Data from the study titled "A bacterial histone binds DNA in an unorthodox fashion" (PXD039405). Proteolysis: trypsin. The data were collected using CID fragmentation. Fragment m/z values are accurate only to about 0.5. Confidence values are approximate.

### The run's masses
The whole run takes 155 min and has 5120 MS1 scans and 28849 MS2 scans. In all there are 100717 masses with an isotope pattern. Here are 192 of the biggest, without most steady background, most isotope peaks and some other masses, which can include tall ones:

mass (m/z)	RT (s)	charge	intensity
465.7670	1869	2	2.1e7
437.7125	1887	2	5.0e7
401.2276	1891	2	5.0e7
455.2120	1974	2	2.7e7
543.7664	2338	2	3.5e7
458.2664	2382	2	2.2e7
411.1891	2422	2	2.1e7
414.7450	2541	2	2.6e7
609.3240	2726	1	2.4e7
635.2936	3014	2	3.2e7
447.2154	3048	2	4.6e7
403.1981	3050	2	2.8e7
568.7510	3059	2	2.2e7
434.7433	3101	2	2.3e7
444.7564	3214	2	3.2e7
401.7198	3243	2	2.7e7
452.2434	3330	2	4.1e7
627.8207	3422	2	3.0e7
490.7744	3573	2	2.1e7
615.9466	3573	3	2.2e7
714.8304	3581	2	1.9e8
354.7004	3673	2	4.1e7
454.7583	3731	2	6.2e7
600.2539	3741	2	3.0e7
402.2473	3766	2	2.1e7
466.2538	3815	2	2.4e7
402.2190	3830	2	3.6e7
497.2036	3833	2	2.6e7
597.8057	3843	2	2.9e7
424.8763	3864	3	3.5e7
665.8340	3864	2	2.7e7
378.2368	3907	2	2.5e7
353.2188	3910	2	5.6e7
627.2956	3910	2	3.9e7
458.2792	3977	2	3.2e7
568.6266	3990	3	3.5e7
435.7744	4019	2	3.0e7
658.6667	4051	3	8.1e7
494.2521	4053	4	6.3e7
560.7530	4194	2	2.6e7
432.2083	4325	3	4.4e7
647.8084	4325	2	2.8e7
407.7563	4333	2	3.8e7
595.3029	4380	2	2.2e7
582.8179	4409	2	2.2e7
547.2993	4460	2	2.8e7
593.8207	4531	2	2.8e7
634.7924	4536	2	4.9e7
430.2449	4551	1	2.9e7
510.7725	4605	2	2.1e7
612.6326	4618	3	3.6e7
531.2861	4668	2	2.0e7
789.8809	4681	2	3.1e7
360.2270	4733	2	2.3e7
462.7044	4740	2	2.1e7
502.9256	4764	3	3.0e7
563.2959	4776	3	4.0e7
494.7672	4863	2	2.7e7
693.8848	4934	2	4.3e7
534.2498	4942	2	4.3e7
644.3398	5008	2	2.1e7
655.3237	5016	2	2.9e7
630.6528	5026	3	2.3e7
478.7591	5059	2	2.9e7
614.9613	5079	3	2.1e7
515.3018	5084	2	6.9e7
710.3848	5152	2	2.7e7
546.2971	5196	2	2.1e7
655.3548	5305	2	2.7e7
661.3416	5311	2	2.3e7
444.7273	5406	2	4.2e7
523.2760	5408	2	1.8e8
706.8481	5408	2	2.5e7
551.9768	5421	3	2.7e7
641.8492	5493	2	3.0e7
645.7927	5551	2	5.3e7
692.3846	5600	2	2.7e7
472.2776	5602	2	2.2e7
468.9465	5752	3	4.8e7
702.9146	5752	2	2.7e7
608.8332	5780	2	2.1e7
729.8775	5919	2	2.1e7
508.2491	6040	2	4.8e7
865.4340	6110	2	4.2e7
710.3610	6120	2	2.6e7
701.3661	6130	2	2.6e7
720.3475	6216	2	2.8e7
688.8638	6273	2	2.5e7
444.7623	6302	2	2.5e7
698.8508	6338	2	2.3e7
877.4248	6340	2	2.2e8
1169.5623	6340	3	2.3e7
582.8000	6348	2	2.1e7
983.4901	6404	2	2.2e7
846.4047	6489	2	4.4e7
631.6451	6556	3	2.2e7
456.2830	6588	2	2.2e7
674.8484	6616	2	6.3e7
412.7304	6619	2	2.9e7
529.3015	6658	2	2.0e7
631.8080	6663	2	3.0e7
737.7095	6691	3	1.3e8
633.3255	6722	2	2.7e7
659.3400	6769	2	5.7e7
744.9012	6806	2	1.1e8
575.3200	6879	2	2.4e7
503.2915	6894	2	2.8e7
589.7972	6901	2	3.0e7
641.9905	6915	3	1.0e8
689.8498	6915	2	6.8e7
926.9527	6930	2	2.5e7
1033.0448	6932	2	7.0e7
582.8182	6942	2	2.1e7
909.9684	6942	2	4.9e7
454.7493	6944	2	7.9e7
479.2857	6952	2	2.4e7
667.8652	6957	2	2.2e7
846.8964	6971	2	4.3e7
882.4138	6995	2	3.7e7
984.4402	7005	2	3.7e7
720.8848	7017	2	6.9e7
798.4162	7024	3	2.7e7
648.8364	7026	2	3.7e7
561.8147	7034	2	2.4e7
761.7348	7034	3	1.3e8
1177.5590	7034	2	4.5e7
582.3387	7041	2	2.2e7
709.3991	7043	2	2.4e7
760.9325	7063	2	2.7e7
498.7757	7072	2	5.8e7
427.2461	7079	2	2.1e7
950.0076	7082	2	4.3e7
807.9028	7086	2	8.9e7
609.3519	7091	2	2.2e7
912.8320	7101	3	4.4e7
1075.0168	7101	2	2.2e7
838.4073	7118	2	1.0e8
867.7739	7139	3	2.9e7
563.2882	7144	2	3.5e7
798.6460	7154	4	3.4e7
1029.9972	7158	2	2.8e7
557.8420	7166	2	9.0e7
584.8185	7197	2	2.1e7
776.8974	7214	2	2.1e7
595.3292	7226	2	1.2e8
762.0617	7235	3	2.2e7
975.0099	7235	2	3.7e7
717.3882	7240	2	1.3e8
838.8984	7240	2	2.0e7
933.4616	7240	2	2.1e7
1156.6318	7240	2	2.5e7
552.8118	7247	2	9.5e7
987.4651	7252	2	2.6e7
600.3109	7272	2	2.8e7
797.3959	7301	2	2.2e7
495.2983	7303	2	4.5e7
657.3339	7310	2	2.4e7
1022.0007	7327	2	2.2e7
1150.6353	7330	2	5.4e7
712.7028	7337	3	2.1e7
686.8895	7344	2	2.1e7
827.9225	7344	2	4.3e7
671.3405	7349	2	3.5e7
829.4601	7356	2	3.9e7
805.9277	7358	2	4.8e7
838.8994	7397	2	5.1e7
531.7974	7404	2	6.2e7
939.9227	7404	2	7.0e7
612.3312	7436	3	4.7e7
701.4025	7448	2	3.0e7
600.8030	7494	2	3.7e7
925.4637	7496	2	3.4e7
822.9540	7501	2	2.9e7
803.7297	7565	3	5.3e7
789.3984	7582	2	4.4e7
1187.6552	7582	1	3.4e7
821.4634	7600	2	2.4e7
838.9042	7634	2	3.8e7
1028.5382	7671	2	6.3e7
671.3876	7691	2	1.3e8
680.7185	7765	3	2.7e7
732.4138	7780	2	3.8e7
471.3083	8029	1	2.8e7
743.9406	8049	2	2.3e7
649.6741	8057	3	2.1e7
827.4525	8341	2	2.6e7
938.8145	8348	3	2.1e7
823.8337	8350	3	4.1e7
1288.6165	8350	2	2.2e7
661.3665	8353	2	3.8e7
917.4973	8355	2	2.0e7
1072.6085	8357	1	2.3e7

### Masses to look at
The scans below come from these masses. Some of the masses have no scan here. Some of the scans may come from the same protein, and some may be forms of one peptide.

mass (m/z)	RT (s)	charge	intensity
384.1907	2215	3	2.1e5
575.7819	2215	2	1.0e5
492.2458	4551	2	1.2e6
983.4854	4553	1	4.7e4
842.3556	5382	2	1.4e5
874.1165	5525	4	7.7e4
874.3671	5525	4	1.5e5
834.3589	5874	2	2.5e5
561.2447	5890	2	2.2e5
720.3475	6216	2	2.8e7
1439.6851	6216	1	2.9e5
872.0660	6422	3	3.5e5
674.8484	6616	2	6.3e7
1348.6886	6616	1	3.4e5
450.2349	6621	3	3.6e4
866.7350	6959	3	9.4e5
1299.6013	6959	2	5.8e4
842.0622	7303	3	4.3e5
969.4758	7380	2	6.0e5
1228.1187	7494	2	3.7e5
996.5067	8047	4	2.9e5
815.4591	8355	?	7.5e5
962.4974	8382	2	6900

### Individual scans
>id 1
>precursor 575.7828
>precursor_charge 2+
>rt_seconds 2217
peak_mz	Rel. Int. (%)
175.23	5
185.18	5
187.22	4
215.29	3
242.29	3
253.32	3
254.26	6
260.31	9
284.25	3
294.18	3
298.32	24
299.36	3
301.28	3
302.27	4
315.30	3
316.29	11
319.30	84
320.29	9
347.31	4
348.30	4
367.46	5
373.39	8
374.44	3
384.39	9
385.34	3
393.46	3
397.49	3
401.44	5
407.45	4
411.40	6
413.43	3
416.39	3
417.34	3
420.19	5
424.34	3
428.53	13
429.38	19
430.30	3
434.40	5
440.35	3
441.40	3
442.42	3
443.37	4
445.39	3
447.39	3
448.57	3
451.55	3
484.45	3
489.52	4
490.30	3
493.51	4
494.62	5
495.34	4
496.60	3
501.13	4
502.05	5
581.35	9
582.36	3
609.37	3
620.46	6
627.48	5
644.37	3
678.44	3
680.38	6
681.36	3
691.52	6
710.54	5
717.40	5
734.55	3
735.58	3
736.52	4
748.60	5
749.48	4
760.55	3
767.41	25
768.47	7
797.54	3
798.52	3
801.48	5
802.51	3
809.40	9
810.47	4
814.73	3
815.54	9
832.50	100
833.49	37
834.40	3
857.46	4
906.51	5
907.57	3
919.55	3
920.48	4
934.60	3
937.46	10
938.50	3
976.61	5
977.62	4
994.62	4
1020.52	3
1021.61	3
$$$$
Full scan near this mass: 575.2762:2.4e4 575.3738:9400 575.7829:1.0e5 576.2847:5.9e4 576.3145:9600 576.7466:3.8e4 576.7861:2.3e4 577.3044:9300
Top hit: LNRGEFDSGR - very strong, 99%
Source protein: Methyl-accepting chemotaxis protein (mcpA, Q6MJE7)
Fragment ions: b7 (832.50), y3 (319.30), b7 M+1 (833.49), y7 (767.41), b7-NH3 (815.54), y5 (581.35), b3 (384.39), y7 M+1 (768.47), b9 (976.61), y4 (434.40), b6 (717.40), y1 (175.23), y8-NH3 (906.51), y3-NH3 (302.27), b9 M+1 (977.62), b4 (441.40), y3-H2O (301.28), a4 (413.43), y5 M+1 (582.36), b8 (919.55), y9-NH3 (1020.52), b3 M+1 (385.34), b4-NH3 (424.34), y8-NH3 M+1 (907.57)

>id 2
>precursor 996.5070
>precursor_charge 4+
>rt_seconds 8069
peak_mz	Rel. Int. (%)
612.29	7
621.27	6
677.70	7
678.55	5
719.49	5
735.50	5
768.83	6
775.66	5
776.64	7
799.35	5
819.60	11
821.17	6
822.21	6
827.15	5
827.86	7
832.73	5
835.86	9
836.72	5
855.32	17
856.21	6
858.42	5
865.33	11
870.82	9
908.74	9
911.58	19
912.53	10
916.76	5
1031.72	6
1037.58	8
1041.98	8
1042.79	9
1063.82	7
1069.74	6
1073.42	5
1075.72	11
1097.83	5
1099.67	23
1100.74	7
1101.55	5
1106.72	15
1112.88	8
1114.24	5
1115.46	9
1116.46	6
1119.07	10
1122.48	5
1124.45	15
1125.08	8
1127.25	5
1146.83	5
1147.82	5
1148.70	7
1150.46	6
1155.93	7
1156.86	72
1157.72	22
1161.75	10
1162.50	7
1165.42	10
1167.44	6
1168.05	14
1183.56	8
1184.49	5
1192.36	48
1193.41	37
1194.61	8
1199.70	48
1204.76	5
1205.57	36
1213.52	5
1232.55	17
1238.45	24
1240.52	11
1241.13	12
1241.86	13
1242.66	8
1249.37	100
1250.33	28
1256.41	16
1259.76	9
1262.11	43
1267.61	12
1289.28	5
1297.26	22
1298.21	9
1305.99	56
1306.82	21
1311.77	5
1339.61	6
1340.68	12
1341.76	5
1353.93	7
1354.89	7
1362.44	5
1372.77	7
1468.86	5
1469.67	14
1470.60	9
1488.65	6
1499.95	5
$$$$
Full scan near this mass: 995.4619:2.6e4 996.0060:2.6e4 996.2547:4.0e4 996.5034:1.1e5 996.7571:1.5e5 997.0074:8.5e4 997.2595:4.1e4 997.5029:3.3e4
Top hit: AQAVIEFNLDGTILNANDNFLATVGYGLGDIQGQHHR picked at isotope +1 - moderate, 70%; else AQAVIEFNLDGTILNAN(+0.98)DNFLATVGYGLGDIQGQHHR - very weak, 10%
Source protein: Methyl-accepting chemotaxis protein (mcpA, Q6MJE7)
Fragment ions for the leading candidate: y23 2+ (1249.37), y21 2+ (1156.86), y24 2+ (1305.99), y22 2+ (1192.36), y35 3+ (1262.11), y20 2+ (1099.67), y17 2+ (911.58), b8-H2O or y16 2+ (855.32), y31 3+ (1124.45), y15 2+ (819.60), b12 (1259.76), y25 3+ (908.74), y19 2+ (1041.98), b6 (612.29), b13 (1372.77)

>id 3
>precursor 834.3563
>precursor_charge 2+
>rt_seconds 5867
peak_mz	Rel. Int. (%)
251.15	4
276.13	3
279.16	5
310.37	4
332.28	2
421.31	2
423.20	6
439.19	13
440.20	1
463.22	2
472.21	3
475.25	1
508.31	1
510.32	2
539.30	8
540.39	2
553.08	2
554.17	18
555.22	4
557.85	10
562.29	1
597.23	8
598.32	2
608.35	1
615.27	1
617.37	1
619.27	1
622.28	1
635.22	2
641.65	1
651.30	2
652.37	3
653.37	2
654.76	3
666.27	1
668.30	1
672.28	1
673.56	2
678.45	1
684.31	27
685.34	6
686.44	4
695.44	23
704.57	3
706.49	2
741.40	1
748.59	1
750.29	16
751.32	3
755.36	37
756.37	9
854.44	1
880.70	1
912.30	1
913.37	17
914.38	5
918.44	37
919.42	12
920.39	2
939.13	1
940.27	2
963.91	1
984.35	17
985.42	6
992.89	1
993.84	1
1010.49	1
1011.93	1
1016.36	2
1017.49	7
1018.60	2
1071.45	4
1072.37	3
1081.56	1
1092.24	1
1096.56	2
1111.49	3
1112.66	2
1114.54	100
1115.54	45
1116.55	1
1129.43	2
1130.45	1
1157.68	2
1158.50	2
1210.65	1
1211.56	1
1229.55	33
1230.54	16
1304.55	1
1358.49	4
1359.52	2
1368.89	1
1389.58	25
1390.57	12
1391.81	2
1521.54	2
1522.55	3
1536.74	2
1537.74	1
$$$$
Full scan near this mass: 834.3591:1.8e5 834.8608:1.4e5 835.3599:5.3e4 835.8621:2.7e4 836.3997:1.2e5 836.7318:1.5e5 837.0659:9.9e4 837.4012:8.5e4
Top hit: MFC(+57.02)DPVYASSAEYK - very strong, 99%
Source protein: Methyl-accepting chemotaxis protein (mcpA, Q6MJE7)
Fragment ions: y10 (1114.54), y10 M+1 (1115.54), y8 (918.44), y7 (755.36), y11 (1229.55), y6 (684.31), y12 (1389.58), y12 2+ (695.44), b4 (554.17), b7 (913.37), b8 (984.35), b6 (750.29), y11 M+1 (1230.54), b3 or y3 (439.19), y8 M+1 (919.42), y12 M+1 (1390.57), y10 2+ (557.85), y7 M+1 (756.37), y5 (597.23), y9 (1017.49), b8 M+1 (985.42), y6 M+1 (685.34), b7 M+1 (914.38), b2 (279.16), a2 (251.15), b12 (1358.49), y2 (310.37), b9 (1071.45), b4 M+1 (555.22), b9 M+1 (1072.37), b6 M+1 (751.32), y9 M+1 (1018.60), b12 M+1 (1359.52), b10 (1158.50), b5 (651.30), y4 (510.32), y10-H2O (1096.56), y5 M+1 (598.32)

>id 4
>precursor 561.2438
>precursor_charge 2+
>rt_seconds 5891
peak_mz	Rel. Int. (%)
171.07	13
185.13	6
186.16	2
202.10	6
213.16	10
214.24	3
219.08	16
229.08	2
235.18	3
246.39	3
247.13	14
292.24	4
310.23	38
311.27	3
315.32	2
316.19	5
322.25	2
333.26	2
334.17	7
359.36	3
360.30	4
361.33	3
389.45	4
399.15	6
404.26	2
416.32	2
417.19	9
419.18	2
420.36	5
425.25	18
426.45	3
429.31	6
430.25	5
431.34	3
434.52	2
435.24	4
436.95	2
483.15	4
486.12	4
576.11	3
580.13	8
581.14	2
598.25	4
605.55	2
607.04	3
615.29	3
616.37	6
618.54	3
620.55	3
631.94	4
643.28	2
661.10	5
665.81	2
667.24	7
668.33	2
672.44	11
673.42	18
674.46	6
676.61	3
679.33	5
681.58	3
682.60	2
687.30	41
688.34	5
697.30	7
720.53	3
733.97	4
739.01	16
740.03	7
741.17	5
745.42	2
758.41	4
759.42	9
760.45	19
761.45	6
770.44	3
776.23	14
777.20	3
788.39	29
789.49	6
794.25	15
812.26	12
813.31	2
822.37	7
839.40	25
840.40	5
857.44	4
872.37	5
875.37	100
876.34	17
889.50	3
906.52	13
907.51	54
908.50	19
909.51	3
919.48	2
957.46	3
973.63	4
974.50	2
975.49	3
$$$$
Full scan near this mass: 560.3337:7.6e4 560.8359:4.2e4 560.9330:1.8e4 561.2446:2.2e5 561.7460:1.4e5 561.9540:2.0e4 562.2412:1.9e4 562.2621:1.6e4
Top hit: N(+0.98)MSTYVDYK - very strong, 99%
Source protein: Outer membrane porin C (ompC, P06996, Escherichia coli) (or a close relative)
Fragment ions: y7 (875.37), y5 (687.30), y2 (310.23), y6 (788.39), y3 (425.25), y7 M+1 (876.34), a2 (219.08), b7-H2O (794.25), b2 (247.13), b7 (812.26), b4-H2O (417.19), b5-H2O (580.13), b3 (334.17), b6 (697.30), y6 M+1 (789.49), y5 M+1 (688.34), b6-H2O (679.33), b3-H2O (316.19), b5 (598.25), y7-H2O (857.44), b4 (435.24), y3 M+1 (426.45), b8-H2O (957.46), b7 M+1 (813.31), b2-H2O (229.08)

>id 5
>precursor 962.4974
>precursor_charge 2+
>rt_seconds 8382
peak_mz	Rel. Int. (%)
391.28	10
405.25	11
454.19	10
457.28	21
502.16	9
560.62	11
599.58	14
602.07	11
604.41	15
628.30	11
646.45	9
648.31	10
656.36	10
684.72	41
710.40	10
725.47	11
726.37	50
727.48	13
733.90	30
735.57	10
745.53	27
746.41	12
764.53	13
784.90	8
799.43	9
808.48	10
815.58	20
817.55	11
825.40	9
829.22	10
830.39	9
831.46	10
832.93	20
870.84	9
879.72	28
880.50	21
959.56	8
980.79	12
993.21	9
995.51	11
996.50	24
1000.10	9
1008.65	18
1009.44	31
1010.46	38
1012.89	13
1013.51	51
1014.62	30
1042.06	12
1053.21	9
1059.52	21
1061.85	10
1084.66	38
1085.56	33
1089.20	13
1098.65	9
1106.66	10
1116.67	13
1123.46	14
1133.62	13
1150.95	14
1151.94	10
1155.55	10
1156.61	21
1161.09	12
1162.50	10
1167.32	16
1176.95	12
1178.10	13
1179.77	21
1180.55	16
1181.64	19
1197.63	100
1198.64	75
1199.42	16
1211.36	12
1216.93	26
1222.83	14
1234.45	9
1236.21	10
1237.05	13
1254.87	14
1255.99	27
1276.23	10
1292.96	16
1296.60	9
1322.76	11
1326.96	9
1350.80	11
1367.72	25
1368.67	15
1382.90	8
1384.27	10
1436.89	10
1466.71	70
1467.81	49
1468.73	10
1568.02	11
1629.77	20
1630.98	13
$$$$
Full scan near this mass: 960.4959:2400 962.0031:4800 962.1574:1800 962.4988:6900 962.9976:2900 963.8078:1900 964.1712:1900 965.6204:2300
Top hit: DAGINTDNIVALGLVYQF picked at isotope +1 - strong, 85%
Source protein: Outer membrane porin C (ompC, P06996, Escherichia coli)
Fragment ions: b12 (1197.63), b12 M+1 (1198.64), b15 (1466.71), b10 (1013.51), y6 (726.37), b15 M+1 (1467.81), b11 (1084.66), y9 (1009.44), b10 M+1 (1014.62), b14 (1367.72), b10-NH3 (996.50), y3 (457.28), b16 (1629.77), b14 M+1 (1368.67), y6 M+1 (727.48), b10-H2O (995.51), b5-NH3 (454.19)

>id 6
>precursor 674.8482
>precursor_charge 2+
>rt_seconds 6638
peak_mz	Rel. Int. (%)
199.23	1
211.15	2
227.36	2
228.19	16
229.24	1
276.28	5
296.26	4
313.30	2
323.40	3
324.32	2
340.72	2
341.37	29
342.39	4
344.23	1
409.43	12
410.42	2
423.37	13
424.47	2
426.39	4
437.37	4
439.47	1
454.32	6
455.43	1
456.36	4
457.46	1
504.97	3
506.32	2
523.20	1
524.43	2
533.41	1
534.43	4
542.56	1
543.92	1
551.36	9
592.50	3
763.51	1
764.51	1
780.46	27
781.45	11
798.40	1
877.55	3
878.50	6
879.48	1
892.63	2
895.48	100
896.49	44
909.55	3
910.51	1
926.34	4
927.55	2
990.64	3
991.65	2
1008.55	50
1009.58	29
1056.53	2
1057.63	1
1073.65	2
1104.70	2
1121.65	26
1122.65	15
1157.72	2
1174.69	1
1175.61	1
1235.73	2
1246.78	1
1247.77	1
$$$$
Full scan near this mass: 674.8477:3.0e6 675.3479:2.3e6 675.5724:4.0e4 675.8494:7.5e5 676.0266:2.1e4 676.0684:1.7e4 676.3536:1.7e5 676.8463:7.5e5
Top hit: INLLDDNQFTR - very strong, 99%
Source protein: Outer membrane porin C (ompC, P06996, Escherichia coli)
Fragment ions: y7 (895.48), y8 (1008.55), y7 M+1 (896.49), b3 (341.37), y8 M+1 (1009.58), y6 (780.46), y9 (1121.65), b2 (228.19), y9 M+1 (1122.65), y3 (423.37), y4 (551.36), y7-NH3 (878.50), b4 (454.32), y2 (276.28), a4 (426.39), b4-NH3 (437.37), y4-NH3 (534.43), y7-H2O (877.55), b3-H2O (323.40), b8-NH3 (909.55), y8 2+ (504.97), y8-H2O (990.64), y9-NH3 (1104.70), b2-NH3 (211.15), b10-NH3 (1157.72), y10 (1235.73), b9 (1073.65), y3 M+1 (424.47), b4 M+1 (455.43), b10 (1174.69), b8-NH3 M+1 (910.51), b10 M+1 (1175.61), y7-NH3 M+1 (879.48)

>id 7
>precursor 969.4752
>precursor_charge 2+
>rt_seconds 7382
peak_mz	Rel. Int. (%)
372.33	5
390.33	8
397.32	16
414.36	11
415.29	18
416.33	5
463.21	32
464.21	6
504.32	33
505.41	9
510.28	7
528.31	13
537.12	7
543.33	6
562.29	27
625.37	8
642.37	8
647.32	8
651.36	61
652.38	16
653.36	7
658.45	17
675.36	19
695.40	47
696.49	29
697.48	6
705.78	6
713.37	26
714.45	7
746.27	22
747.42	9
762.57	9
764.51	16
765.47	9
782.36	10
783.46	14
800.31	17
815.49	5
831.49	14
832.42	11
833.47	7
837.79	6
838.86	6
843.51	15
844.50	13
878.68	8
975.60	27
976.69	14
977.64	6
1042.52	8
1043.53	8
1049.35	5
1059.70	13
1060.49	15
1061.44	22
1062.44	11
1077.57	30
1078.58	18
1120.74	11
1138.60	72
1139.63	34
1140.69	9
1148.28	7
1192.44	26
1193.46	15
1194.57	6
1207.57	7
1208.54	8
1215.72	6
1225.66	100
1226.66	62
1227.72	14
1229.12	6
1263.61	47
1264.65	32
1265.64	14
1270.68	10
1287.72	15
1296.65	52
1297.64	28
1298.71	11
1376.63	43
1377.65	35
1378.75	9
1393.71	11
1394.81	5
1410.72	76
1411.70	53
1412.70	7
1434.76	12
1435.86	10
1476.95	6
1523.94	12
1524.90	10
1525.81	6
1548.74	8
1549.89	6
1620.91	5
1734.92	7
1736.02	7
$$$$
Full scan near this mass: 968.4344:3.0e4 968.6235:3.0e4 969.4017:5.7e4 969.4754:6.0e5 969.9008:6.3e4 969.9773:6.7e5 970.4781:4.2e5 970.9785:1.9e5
Top hit: EVWINASYNPIFNADGK - very strong, 99%
Source protein: Methyl-accepting chemotaxis protein (mcpA, Q6MJE7)
Fragment ions: y11 (1225.66), y13 (1410.72), y10 (1138.60), y11 M+1 (1226.66), y6 (651.36), y13 M+1 (1411.70), y12 (1296.65), b6-H2O (695.40), y10 M+1 (1139.63), y5 (504.32), b9 (1077.57), y12 M+1 (1297.64), y9 (975.60), b6 (713.37), b9 M+1 (1078.58), b3 (415.29), b7 (800.31), y6 M+1 (652.38), y7 (764.51), b3-H2O (397.32), b11 (1287.72), b9-NH3 (1060.49), y8-H2O (843.51), y9 M+1 (976.69), b7-NH3 (783.46), b4 (528.31), b12 (1434.76), y14 (1523.94), y13-NH3 (1393.71), b12 M+1 (1435.86), b11-NH3 (1270.68), y14 M+1 (1524.90), b7-H2O (782.36), y14 2+ (762.57), y7 M+1 (765.47), y5 M+1 (505.41), y4 (390.33), b5 (642.37), b5-NH3 (625.37), b13 (1548.74), y11-H2O (1207.57), b4-H2O (510.28), b15 M+1 (1736.02), b6 M+1 (714.45), b15 (1734.92), b13 M+1 (1549.89), y4-H2O (372.33), b3 M+1 (416.33), y13-NH3 M+1 (1394.81)

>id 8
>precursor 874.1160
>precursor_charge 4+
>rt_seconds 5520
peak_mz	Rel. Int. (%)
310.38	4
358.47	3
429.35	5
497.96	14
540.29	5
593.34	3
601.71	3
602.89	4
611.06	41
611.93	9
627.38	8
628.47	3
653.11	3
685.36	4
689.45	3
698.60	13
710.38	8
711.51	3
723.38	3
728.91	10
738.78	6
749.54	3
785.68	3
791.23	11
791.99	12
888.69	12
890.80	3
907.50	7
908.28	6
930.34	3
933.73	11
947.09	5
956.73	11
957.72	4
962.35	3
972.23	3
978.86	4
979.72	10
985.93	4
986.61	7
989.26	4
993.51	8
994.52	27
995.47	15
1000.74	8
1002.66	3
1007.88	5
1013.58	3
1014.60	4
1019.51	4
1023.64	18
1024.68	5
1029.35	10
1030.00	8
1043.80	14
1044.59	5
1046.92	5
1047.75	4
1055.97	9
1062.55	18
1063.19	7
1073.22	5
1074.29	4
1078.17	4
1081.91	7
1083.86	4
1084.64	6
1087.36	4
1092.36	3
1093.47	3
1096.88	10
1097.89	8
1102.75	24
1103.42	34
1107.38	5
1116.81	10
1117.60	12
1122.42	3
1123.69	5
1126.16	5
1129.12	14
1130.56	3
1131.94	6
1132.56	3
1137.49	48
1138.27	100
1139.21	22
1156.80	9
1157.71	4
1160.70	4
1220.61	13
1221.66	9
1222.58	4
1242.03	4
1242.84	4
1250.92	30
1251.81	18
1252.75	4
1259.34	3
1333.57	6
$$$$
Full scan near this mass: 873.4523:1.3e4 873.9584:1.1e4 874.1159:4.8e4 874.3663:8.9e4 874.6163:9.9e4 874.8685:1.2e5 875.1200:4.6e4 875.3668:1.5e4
Top hit: TSGYSLDEIQNHHHSMFC(+57.02)EPEYGM(+15.99)STEYK - moderate, 80%
Source protein: Methyl-accepting chemotaxis protein (mcpA, Q6MJE7), if the peptide is right
Fragment ions: b19 2+ (1137.49), y10 2+ (611.06), b21 2+ (1250.92), y8 (994.52), y27 3+ (1102.75), y8 M+1 (995.47), y8 2+ (497.96), y10 (1220.61), b22 3+ (888.69), b20 3+ (791.23), y25 3+ (1029.35), b28 3+ (1116.81), y10 M+1 (1221.66), y5 (627.38), y4 (540.29), y5 M+1 (628.47)

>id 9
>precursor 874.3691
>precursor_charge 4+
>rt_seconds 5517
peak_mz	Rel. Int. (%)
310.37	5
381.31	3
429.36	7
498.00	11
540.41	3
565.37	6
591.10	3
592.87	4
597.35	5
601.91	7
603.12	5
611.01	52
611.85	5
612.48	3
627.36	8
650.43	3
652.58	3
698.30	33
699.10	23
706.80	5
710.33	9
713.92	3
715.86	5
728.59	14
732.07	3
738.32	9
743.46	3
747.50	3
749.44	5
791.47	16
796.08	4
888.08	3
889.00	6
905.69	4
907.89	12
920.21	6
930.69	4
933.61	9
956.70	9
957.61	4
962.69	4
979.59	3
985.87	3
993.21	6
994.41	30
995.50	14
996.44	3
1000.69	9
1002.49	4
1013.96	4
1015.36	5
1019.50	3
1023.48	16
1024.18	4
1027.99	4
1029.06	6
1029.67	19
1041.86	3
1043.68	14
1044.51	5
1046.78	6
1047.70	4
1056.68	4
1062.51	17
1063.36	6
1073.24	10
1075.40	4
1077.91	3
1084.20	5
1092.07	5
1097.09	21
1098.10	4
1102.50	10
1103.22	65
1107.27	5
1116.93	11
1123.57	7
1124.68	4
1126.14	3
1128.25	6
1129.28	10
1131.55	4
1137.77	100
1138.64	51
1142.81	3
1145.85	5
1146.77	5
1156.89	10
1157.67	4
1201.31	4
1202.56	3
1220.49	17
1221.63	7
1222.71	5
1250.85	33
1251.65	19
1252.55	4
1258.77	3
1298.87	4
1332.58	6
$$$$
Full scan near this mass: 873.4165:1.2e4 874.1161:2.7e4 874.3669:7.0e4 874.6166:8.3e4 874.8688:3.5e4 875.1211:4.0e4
Top hit: TSGYSLDEIQNHHHSMFC(+57.02)EPEYGM(+15.99)STEYK picked at isotope +1 - very weak, 35%; else TSGYSLDEIQN(+0.98)HHHSMFC(+57.02)EPEYGM(+15.99)STEYK - very weak, 35%; else TSGYSLDEIQ(+0.98)NHHHSMFC(+57.02)EPEYGM(+15.99)STEYK - very weak, 10%
Source protein: Methyl-accepting chemotaxis protein (mcpA, Q6MJE7), if the peptide is right
Fragment ions for the leading candidate: b19 2+ (1137.77), y10 2+ (611.01), b21 2+ (1250.85), y8 (994.41), b27 3+ (1062.51), y10 (1220.49), y8 M+1 (995.50), y8 2+ (498.00), y27 3+ (1102.50), b18 2+ (1073.24), b24 3+ or y23-H2O 3+ (956.70), y5 (627.36), y10 M+1 (1221.63), y9 (1123.57), y9 M+1 (1124.68), y4 (540.41)

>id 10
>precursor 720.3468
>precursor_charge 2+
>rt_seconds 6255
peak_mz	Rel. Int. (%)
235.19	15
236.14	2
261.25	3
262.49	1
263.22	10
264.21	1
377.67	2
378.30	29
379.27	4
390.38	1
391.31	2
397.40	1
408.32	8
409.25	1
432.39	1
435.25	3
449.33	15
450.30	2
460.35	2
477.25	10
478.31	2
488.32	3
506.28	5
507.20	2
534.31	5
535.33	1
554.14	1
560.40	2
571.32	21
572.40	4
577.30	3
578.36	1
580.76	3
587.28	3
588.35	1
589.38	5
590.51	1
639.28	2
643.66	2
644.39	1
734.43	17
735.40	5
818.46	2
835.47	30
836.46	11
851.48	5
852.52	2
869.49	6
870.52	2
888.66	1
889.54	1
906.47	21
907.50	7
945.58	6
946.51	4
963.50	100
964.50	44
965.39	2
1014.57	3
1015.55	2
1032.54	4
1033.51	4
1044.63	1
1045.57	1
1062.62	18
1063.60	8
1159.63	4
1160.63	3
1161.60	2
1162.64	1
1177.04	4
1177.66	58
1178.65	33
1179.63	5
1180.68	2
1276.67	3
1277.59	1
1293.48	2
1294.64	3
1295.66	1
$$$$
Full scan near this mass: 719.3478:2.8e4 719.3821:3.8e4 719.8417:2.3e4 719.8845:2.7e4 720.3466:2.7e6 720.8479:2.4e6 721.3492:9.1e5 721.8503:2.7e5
Top hit: YVDVGATYYFNK - very strong, 99%
Source protein: Outer membrane porin C (ompC, P06996, Escherichia coli) (or a close relative)
Fragment ions: y8 (963.50), y10 (1177.66), y8 M+1 (964.50), y10 M+1 (1178.65), y6 (835.47), b3 (378.30), y7 (906.47), y4 (571.32), y9 (1062.62), y5 (734.43), a2 (235.19), a4 (449.33), y6 M+1 (836.46), b2 (263.22), b4 (477.25), y9 M+1 (1063.60), y3 (408.32), y7 M+1 (907.50), y8-H2O (945.58), b8 (869.49), b5 (534.31), a5 (506.28), y5 M+1 (735.40), b8-H2O (851.48), y10 2+ (589.38), b10 (1179.63), y10-H2O (1159.63), y4 M+1 (572.40), b9 (1032.54), b3 M+1 (379.27), b9 M+1 (1033.51), b6-H2O (587.28), y2 (261.25), b9-H2O (1014.57), b8 M+1 (870.52), b4 M+1 (478.31), b8-H2O M+1 (852.52), y3-NH3 (391.31), b10 M+1 (1180.68), b9-H2O M+1 (1015.55), b5 M+1 (535.33), y3 M+1 (409.25), b6-H2O M+1 (588.35)

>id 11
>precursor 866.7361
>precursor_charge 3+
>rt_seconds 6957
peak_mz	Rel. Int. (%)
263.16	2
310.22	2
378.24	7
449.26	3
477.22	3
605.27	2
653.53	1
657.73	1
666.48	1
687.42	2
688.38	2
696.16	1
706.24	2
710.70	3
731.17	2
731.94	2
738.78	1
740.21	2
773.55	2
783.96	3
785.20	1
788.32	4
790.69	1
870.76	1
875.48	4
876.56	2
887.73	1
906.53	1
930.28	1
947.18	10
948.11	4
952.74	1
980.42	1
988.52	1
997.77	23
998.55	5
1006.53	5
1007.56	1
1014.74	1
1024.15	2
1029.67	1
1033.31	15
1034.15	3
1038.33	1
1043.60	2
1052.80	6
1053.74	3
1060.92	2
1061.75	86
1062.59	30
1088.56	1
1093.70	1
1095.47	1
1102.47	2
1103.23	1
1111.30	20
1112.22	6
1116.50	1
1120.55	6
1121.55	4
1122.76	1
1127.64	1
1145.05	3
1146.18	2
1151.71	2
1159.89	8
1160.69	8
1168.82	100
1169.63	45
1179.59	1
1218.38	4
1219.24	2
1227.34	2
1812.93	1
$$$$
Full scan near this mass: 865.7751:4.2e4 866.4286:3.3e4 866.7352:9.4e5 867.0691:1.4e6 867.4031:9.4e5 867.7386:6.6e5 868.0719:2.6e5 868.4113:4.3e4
Compared with scan 10, this peptide measures about 1158.51 Da heavier. Recurring here: scan 10's b2, b3, b4 and b10. Shifted by that mass, divided by the ion's charge: scan 10's y10 2+ to 1168.82 (y19 2+ here).
Top hit: YVDVGATYYFNK(+57.02)NMSTYVDYK - strong, 90%
Source protein: Outer membrane porin C (ompC, P06996, Escherichia coli)
Fragment ions: y19 2+ (1168.82), y17 2+ (1061.75), y15 2+ (997.77), y18 2+ (1111.30), y16 2+ (1033.31), y14 2+ (947.18), b3 (378.24), y9 (1120.55), y8 (1006.53), y7 (875.48), y9 M+1 (1121.55), b19 2+ (1145.05), b4 (477.22), y12 2+ (783.96), a4 (449.26), y11 2+ (710.70), b7 (706.24), y7 M+1 (876.56), b2 (263.16), y2 (310.22), b10 (1179.59), y8 M+1 (1007.56)

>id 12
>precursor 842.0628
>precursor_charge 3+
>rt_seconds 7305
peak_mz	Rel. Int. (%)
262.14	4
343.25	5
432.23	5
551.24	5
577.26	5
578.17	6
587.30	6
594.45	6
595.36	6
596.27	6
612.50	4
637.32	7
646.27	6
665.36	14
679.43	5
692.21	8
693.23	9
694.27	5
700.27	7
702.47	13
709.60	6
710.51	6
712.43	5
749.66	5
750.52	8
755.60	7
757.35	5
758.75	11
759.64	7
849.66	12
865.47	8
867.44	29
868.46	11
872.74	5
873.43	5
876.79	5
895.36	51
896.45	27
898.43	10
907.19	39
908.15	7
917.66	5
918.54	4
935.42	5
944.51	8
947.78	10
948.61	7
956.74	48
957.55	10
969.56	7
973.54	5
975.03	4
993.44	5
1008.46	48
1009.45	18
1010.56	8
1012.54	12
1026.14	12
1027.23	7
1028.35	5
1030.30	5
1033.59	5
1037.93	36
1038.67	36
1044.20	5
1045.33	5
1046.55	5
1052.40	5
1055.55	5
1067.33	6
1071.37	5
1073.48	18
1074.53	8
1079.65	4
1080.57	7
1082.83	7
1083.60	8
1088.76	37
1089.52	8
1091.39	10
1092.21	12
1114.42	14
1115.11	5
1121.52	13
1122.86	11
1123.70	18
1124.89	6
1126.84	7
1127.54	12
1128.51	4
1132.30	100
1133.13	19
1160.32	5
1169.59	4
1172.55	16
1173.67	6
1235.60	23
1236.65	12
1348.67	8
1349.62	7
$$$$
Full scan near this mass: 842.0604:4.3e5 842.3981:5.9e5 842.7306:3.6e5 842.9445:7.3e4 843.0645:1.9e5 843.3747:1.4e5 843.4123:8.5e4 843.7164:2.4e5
Relative to scan 6, this peptide measures about 1175.48 Da heavier. Recurring here: that scan's y4, y7, y8, y9 and y10.
Top hit: NM(+15.99)STYVDYK(+58.01)INLLDDNQFTR - moderate, 70%
Source protein: Outer membrane porin C (ompC, P06996, Escherichia coli), if the peptide is right
Fragment ions: y18 2+ (1132.30), y7 (895.36), y15 2+ (956.74), y8 (1008.46), y14 2+ (907.19), y17 2+ (1088.76), y16 2+ (1037.93), y7 M+1 (896.45), y10 (1235.60), y8 M+1 (1009.45), y5 (665.36), b11 2+ (702.47), y9 (1121.52), y10 M+1 (1236.65), y13 2+ (849.66), b12 2+ (758.75), y14-NH3 2+ or y14-H2O 2+ (898.43), b11-H2O 2+ (693.23), y11 (1348.67), y11 M+1 (1349.62), y4 (551.24), b6 (712.43), b4-H2O (432.23), b2 (262.14)

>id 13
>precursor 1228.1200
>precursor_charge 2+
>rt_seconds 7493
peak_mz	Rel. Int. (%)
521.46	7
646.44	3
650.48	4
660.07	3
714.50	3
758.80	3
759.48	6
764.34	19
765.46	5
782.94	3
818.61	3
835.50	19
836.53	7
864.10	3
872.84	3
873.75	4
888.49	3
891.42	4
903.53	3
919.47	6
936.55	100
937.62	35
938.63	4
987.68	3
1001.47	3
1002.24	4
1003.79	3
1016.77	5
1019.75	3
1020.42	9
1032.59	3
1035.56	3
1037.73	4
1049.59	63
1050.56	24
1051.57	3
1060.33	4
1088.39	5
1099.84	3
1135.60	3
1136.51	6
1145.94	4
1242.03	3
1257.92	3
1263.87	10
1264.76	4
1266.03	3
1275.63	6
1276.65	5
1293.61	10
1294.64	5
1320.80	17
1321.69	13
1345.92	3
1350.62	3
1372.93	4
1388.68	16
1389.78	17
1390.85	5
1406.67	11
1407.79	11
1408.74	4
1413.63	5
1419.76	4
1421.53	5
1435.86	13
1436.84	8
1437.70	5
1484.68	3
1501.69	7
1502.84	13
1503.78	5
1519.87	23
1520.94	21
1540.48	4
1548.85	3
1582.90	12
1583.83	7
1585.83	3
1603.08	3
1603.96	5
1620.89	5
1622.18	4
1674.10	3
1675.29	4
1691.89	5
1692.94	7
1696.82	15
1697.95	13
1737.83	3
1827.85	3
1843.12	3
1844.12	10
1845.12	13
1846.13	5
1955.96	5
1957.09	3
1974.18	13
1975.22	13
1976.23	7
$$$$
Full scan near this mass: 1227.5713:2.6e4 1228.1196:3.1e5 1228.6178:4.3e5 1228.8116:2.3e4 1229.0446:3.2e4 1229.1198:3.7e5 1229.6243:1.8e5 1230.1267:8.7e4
Top hit: AQAVIEFNM(+15.99)DGTIITANENFLK - very strong, 99%
Source protein: Methyl-accepting chemotaxis protein (mcpA, Q6MJE7)
Fragment ions: y8 (936.55), y9 (1049.59), y8 M+1 (937.62), y9 M+1 (1050.56), b14 (1519.87), b14 M+1 (1520.94), y6 (764.34), y7 (835.50), b13-NH3 (1389.78), y12 (1320.80), b13-H2O (1388.68), y15 (1696.82), y12 M+1 (1321.69), y15 M+1 (1697.95), y16 M+1 (1845.12), b14-NH3 (1502.84), y13 (1435.86), y14 (1582.90), b13 (1406.67), b13 M+1 (1407.79), b12 (1293.61), y16 (1844.12), y11 (1263.87), b9 (1020.42), y13 M+1 (1436.84), y4 (521.46), y7 M+1 (836.53), y14 M+1 (1583.83), y8-NH3 (919.47), b12-H2O (1275.63), b7 (759.48), b14-NH3 M+1 (1503.78), y17-NH3 (1955.96), b12 M+1 (1294.64), b15 (1620.89), y6 M+1 (765.46), b16 (1691.89), b13-NH3 M+1 (1390.85), y5 (650.48), y11 M+1 (1264.76), y9-NH3 (1032.59), b10 (1135.60), y17-NH3 M+1 (1957.09)

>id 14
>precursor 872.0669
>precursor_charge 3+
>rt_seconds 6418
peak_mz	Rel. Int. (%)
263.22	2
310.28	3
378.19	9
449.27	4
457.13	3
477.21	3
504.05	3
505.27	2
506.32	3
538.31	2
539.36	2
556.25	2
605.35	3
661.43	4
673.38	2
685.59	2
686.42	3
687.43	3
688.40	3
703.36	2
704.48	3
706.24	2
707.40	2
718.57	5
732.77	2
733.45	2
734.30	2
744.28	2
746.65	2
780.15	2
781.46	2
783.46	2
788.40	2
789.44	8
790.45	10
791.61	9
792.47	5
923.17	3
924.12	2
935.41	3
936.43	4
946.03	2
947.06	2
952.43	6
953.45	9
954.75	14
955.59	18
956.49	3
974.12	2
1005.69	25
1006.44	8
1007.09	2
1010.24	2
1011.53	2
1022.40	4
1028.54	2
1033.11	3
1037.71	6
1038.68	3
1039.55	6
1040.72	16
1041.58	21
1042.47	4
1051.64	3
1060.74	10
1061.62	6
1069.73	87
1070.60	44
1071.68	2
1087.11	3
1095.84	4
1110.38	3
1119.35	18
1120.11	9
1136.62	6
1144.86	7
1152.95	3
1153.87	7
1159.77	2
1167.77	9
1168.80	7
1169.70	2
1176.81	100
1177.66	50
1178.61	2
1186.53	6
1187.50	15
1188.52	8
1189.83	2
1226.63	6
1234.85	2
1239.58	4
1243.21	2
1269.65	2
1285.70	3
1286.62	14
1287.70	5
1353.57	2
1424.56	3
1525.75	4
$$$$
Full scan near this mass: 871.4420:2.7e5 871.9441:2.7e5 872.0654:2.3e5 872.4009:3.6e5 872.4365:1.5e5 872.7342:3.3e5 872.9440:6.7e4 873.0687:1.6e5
Relative to scan 11, this peptide measures about 15.99 Da heavier. Recurring here: scan 11's b3, b4, b7 and y2. Moved by the same mass, divided by the ion's charge: scan 11's y8 to 1022.40, y9 to 1136.62, y11 2+ to 718.57, y14 2+ to 954.75, y15 2+ to 1005.69.
Top hit: YVDVGATYYFNK(+57.02)NM(+15.99)STYVDYK - moderate, 75%
Source protein: Outer membrane porin C (ompC, P06996, Escherichia coli), if the peptide is right
Fragment ions: y19 2+ (1176.81), y17 2+ (1069.73), y15 2+ (1005.69), y18 2+ or y9-NH3 (1119.35), y16 2+ (1040.72), y14 2+ (954.75), y17-H2O 2+ (1060.74), y19-H2O 2+ (1167.77), b3 (378.19), y9 (1136.62), y11 2+ (718.57), y8 (1022.40), y10 2+ (661.43), y2 (310.28), y5 (687.43), b4 (477.21), b6 (605.35), y6 (788.40), b7 (706.24)

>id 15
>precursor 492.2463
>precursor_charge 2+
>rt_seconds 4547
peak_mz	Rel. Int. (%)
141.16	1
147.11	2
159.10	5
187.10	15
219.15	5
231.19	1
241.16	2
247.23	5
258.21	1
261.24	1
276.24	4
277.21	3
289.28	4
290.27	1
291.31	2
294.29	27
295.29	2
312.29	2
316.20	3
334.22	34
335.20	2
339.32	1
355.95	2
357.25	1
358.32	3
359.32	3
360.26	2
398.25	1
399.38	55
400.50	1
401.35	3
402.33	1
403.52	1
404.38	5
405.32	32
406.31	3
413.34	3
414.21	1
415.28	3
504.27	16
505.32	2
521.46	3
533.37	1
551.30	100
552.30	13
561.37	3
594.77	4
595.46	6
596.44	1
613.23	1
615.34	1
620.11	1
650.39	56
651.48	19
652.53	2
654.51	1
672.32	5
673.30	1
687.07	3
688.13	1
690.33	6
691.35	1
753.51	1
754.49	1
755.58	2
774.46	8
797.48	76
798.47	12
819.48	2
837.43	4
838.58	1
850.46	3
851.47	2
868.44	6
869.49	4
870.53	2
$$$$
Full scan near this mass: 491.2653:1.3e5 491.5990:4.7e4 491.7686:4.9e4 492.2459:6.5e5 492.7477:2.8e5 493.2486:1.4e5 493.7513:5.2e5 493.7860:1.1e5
Top hit: GEFVAGEFK - very strong, 99%
Source protein: Methyl-accepting chemotaxis protein (mcpA, Q6MJE7)
Fragment ions: y5 (551.30), y7 (797.48), y6 (650.39), y7 2+ (399.38), b3 (334.22), y2 (294.29), y6 M+1 (651.48), b5 (504.27), b2 (187.10), y5 M+1 (552.30), y7 M+1 (798.47), b7 (690.33), a2 (159.10), b7-H2O (672.32), b8 (837.43), b4-H2O (415.28), b6 (561.37), b3-H2O (316.20), b5 M+1 (505.32), b8 M+1 (838.58), b7 M+1 (691.35), b7-H2O M+1 (673.30)

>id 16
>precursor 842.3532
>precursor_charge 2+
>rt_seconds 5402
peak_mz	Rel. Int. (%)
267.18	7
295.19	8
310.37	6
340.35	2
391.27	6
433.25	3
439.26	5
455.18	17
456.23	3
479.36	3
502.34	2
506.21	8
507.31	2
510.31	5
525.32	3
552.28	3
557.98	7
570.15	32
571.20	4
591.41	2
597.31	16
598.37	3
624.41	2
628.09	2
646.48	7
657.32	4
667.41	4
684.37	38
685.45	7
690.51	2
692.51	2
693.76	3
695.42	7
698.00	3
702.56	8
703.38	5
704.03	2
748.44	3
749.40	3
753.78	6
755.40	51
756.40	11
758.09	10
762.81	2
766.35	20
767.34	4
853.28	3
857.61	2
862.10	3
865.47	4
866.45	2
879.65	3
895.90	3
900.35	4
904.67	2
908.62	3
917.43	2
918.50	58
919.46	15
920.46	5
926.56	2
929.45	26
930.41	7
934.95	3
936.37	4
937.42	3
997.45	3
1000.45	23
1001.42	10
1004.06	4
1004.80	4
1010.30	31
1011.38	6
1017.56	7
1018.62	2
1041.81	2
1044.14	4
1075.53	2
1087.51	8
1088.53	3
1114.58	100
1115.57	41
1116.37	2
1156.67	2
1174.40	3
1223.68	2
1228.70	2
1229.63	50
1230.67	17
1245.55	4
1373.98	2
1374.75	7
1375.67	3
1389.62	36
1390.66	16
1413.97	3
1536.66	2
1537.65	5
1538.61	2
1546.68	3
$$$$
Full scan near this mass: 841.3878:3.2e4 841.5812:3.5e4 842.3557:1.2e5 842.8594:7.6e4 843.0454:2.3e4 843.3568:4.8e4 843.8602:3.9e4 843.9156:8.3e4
Compared with scan 3, this peptide measures about 15.99 Da heavier. Shared peaks include that scan's y5, y6, y7, y8, y9, y10, y11 and y12. Shifted by that mass: scan 3's b2 to 295.19, b4 to 570.15, b6 to 766.35, b7 to 929.45, b8 to 1000.45.
Top hit: M(+15.99)FC(+57.02)DPVYASSAEYK - very strong, 99%
Source protein: Methyl-accepting chemotaxis protein (mcpA, Q6MJE7)
Fragment ions: y10 (1114.58), y8 (918.50), y7 (755.40), y11 (1229.63), y10 M+1 (1115.57), y6 (684.37), y12 (1389.62), b4 (570.15), b7 (929.45), b8 (1000.45), b6 (766.35), y11 M+1 (1230.67), b3 (455.18), y5 (597.31), y12 M+1 (1390.66), y8 M+1 (919.46), y7 M+1 (756.40), b8 M+1 (1001.42), b2 (295.19), b9 (1087.51), y6 M+1 (685.45), a2 (267.18), b7 M+1 (930.41), y9 (1017.56), y2 (310.37), y4 (510.31), b13 (1537.65), y3 (439.26), b6 M+1 (767.34), b11 (1245.55), b4 M+1 (571.20), b4-H2O (552.28), b3 M+1 (456.23), b9 M+1 (1088.53), y5 M+1 (598.37), b13 M+1 (1538.61), y9 M+1 (1018.62), y13 (1536.66)

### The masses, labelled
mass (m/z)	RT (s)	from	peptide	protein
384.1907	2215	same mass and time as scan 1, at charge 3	LNRGEFDSGR	mcpA
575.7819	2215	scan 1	LNRGEFDSGR	mcpA
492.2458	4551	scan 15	GEFVAGEFK	mcpA
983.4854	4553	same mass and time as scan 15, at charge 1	GEFVAGEFK	mcpA
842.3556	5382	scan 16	M(+15.99)FC(+57.02)DPVYASSAEYK	mcpA
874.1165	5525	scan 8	TSGYSLDEIQNHHHSMFC(+57.02)EPEYGM(+15.99)STEYK (uncertain)	mcpA, if the peptide is right
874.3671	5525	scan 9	TSGYSLDEIQNHHHSMFC(+57.02)EPEYGM(+15.99)STEYK picked at isotope +1 (only a guess)	mcpA, if the peptide is right
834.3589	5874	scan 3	MFC(+57.02)DPVYASSAEYK	mcpA
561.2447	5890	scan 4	N(+0.98)MSTYVDYK	ompC (or a close relative)
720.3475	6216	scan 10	YVDVGATYYFNK	ompC (or a close relative)
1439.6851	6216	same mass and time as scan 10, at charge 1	YVDVGATYYFNK	ompC (or a close relative)
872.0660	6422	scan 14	YVDVGATYYFNK(+57.02)NM(+15.99)STYVDYK (uncertain)	ompC, if the peptide is right
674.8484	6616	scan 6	INLLDDNQFTR	ompC
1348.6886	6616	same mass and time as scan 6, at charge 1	INLLDDNQFTR	ompC
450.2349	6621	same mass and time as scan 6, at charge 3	INLLDDNQFTR	ompC
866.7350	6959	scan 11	YVDVGATYYFNK(+57.02)NMSTYVDYK	ompC
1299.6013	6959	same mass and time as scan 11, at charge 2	YVDVGATYYFNK(+57.02)NMSTYVDYK	ompC
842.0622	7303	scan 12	NM(+15.99)STYVDYK(+58.01)INLLDDNQFTR (uncertain)	ompC, if the peptide is right
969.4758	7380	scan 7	EVWINASYNPIFNADGK	mcpA
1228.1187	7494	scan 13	AQAVIEFNM(+15.99)DGTIITANENFLK	mcpA
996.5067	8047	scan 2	AQAVIEFNLDGTILNANDNFLATVGYGLGDIQGQHHR picked at isotope +1 (modification uncertain)	mcpA
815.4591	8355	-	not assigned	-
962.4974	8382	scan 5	DAGINTDNIVALGLVYQF picked at isotope +1	ompC

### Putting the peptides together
- Scans 1, 2, 3, 7, 13, 15 and 16: 6 peptides of Methyl-accepting chemotaxis protein (mcpA, Q6MJE7). These scans cover residues 113-121, 176-226, 251-267, 298-319 and 354-363 of its 716 residues. Scans 8 and 9 may belong here too.
- Scans 4, 5, 6, 10 and 11: 5 peptides of Outer membrane porin C (ompC, P06996, Escherichia coli). These scans cover residues 318-367 of its 367 residues. 2 of the peptides could also come from a close relative. Scans 12 and 14 may belong here too.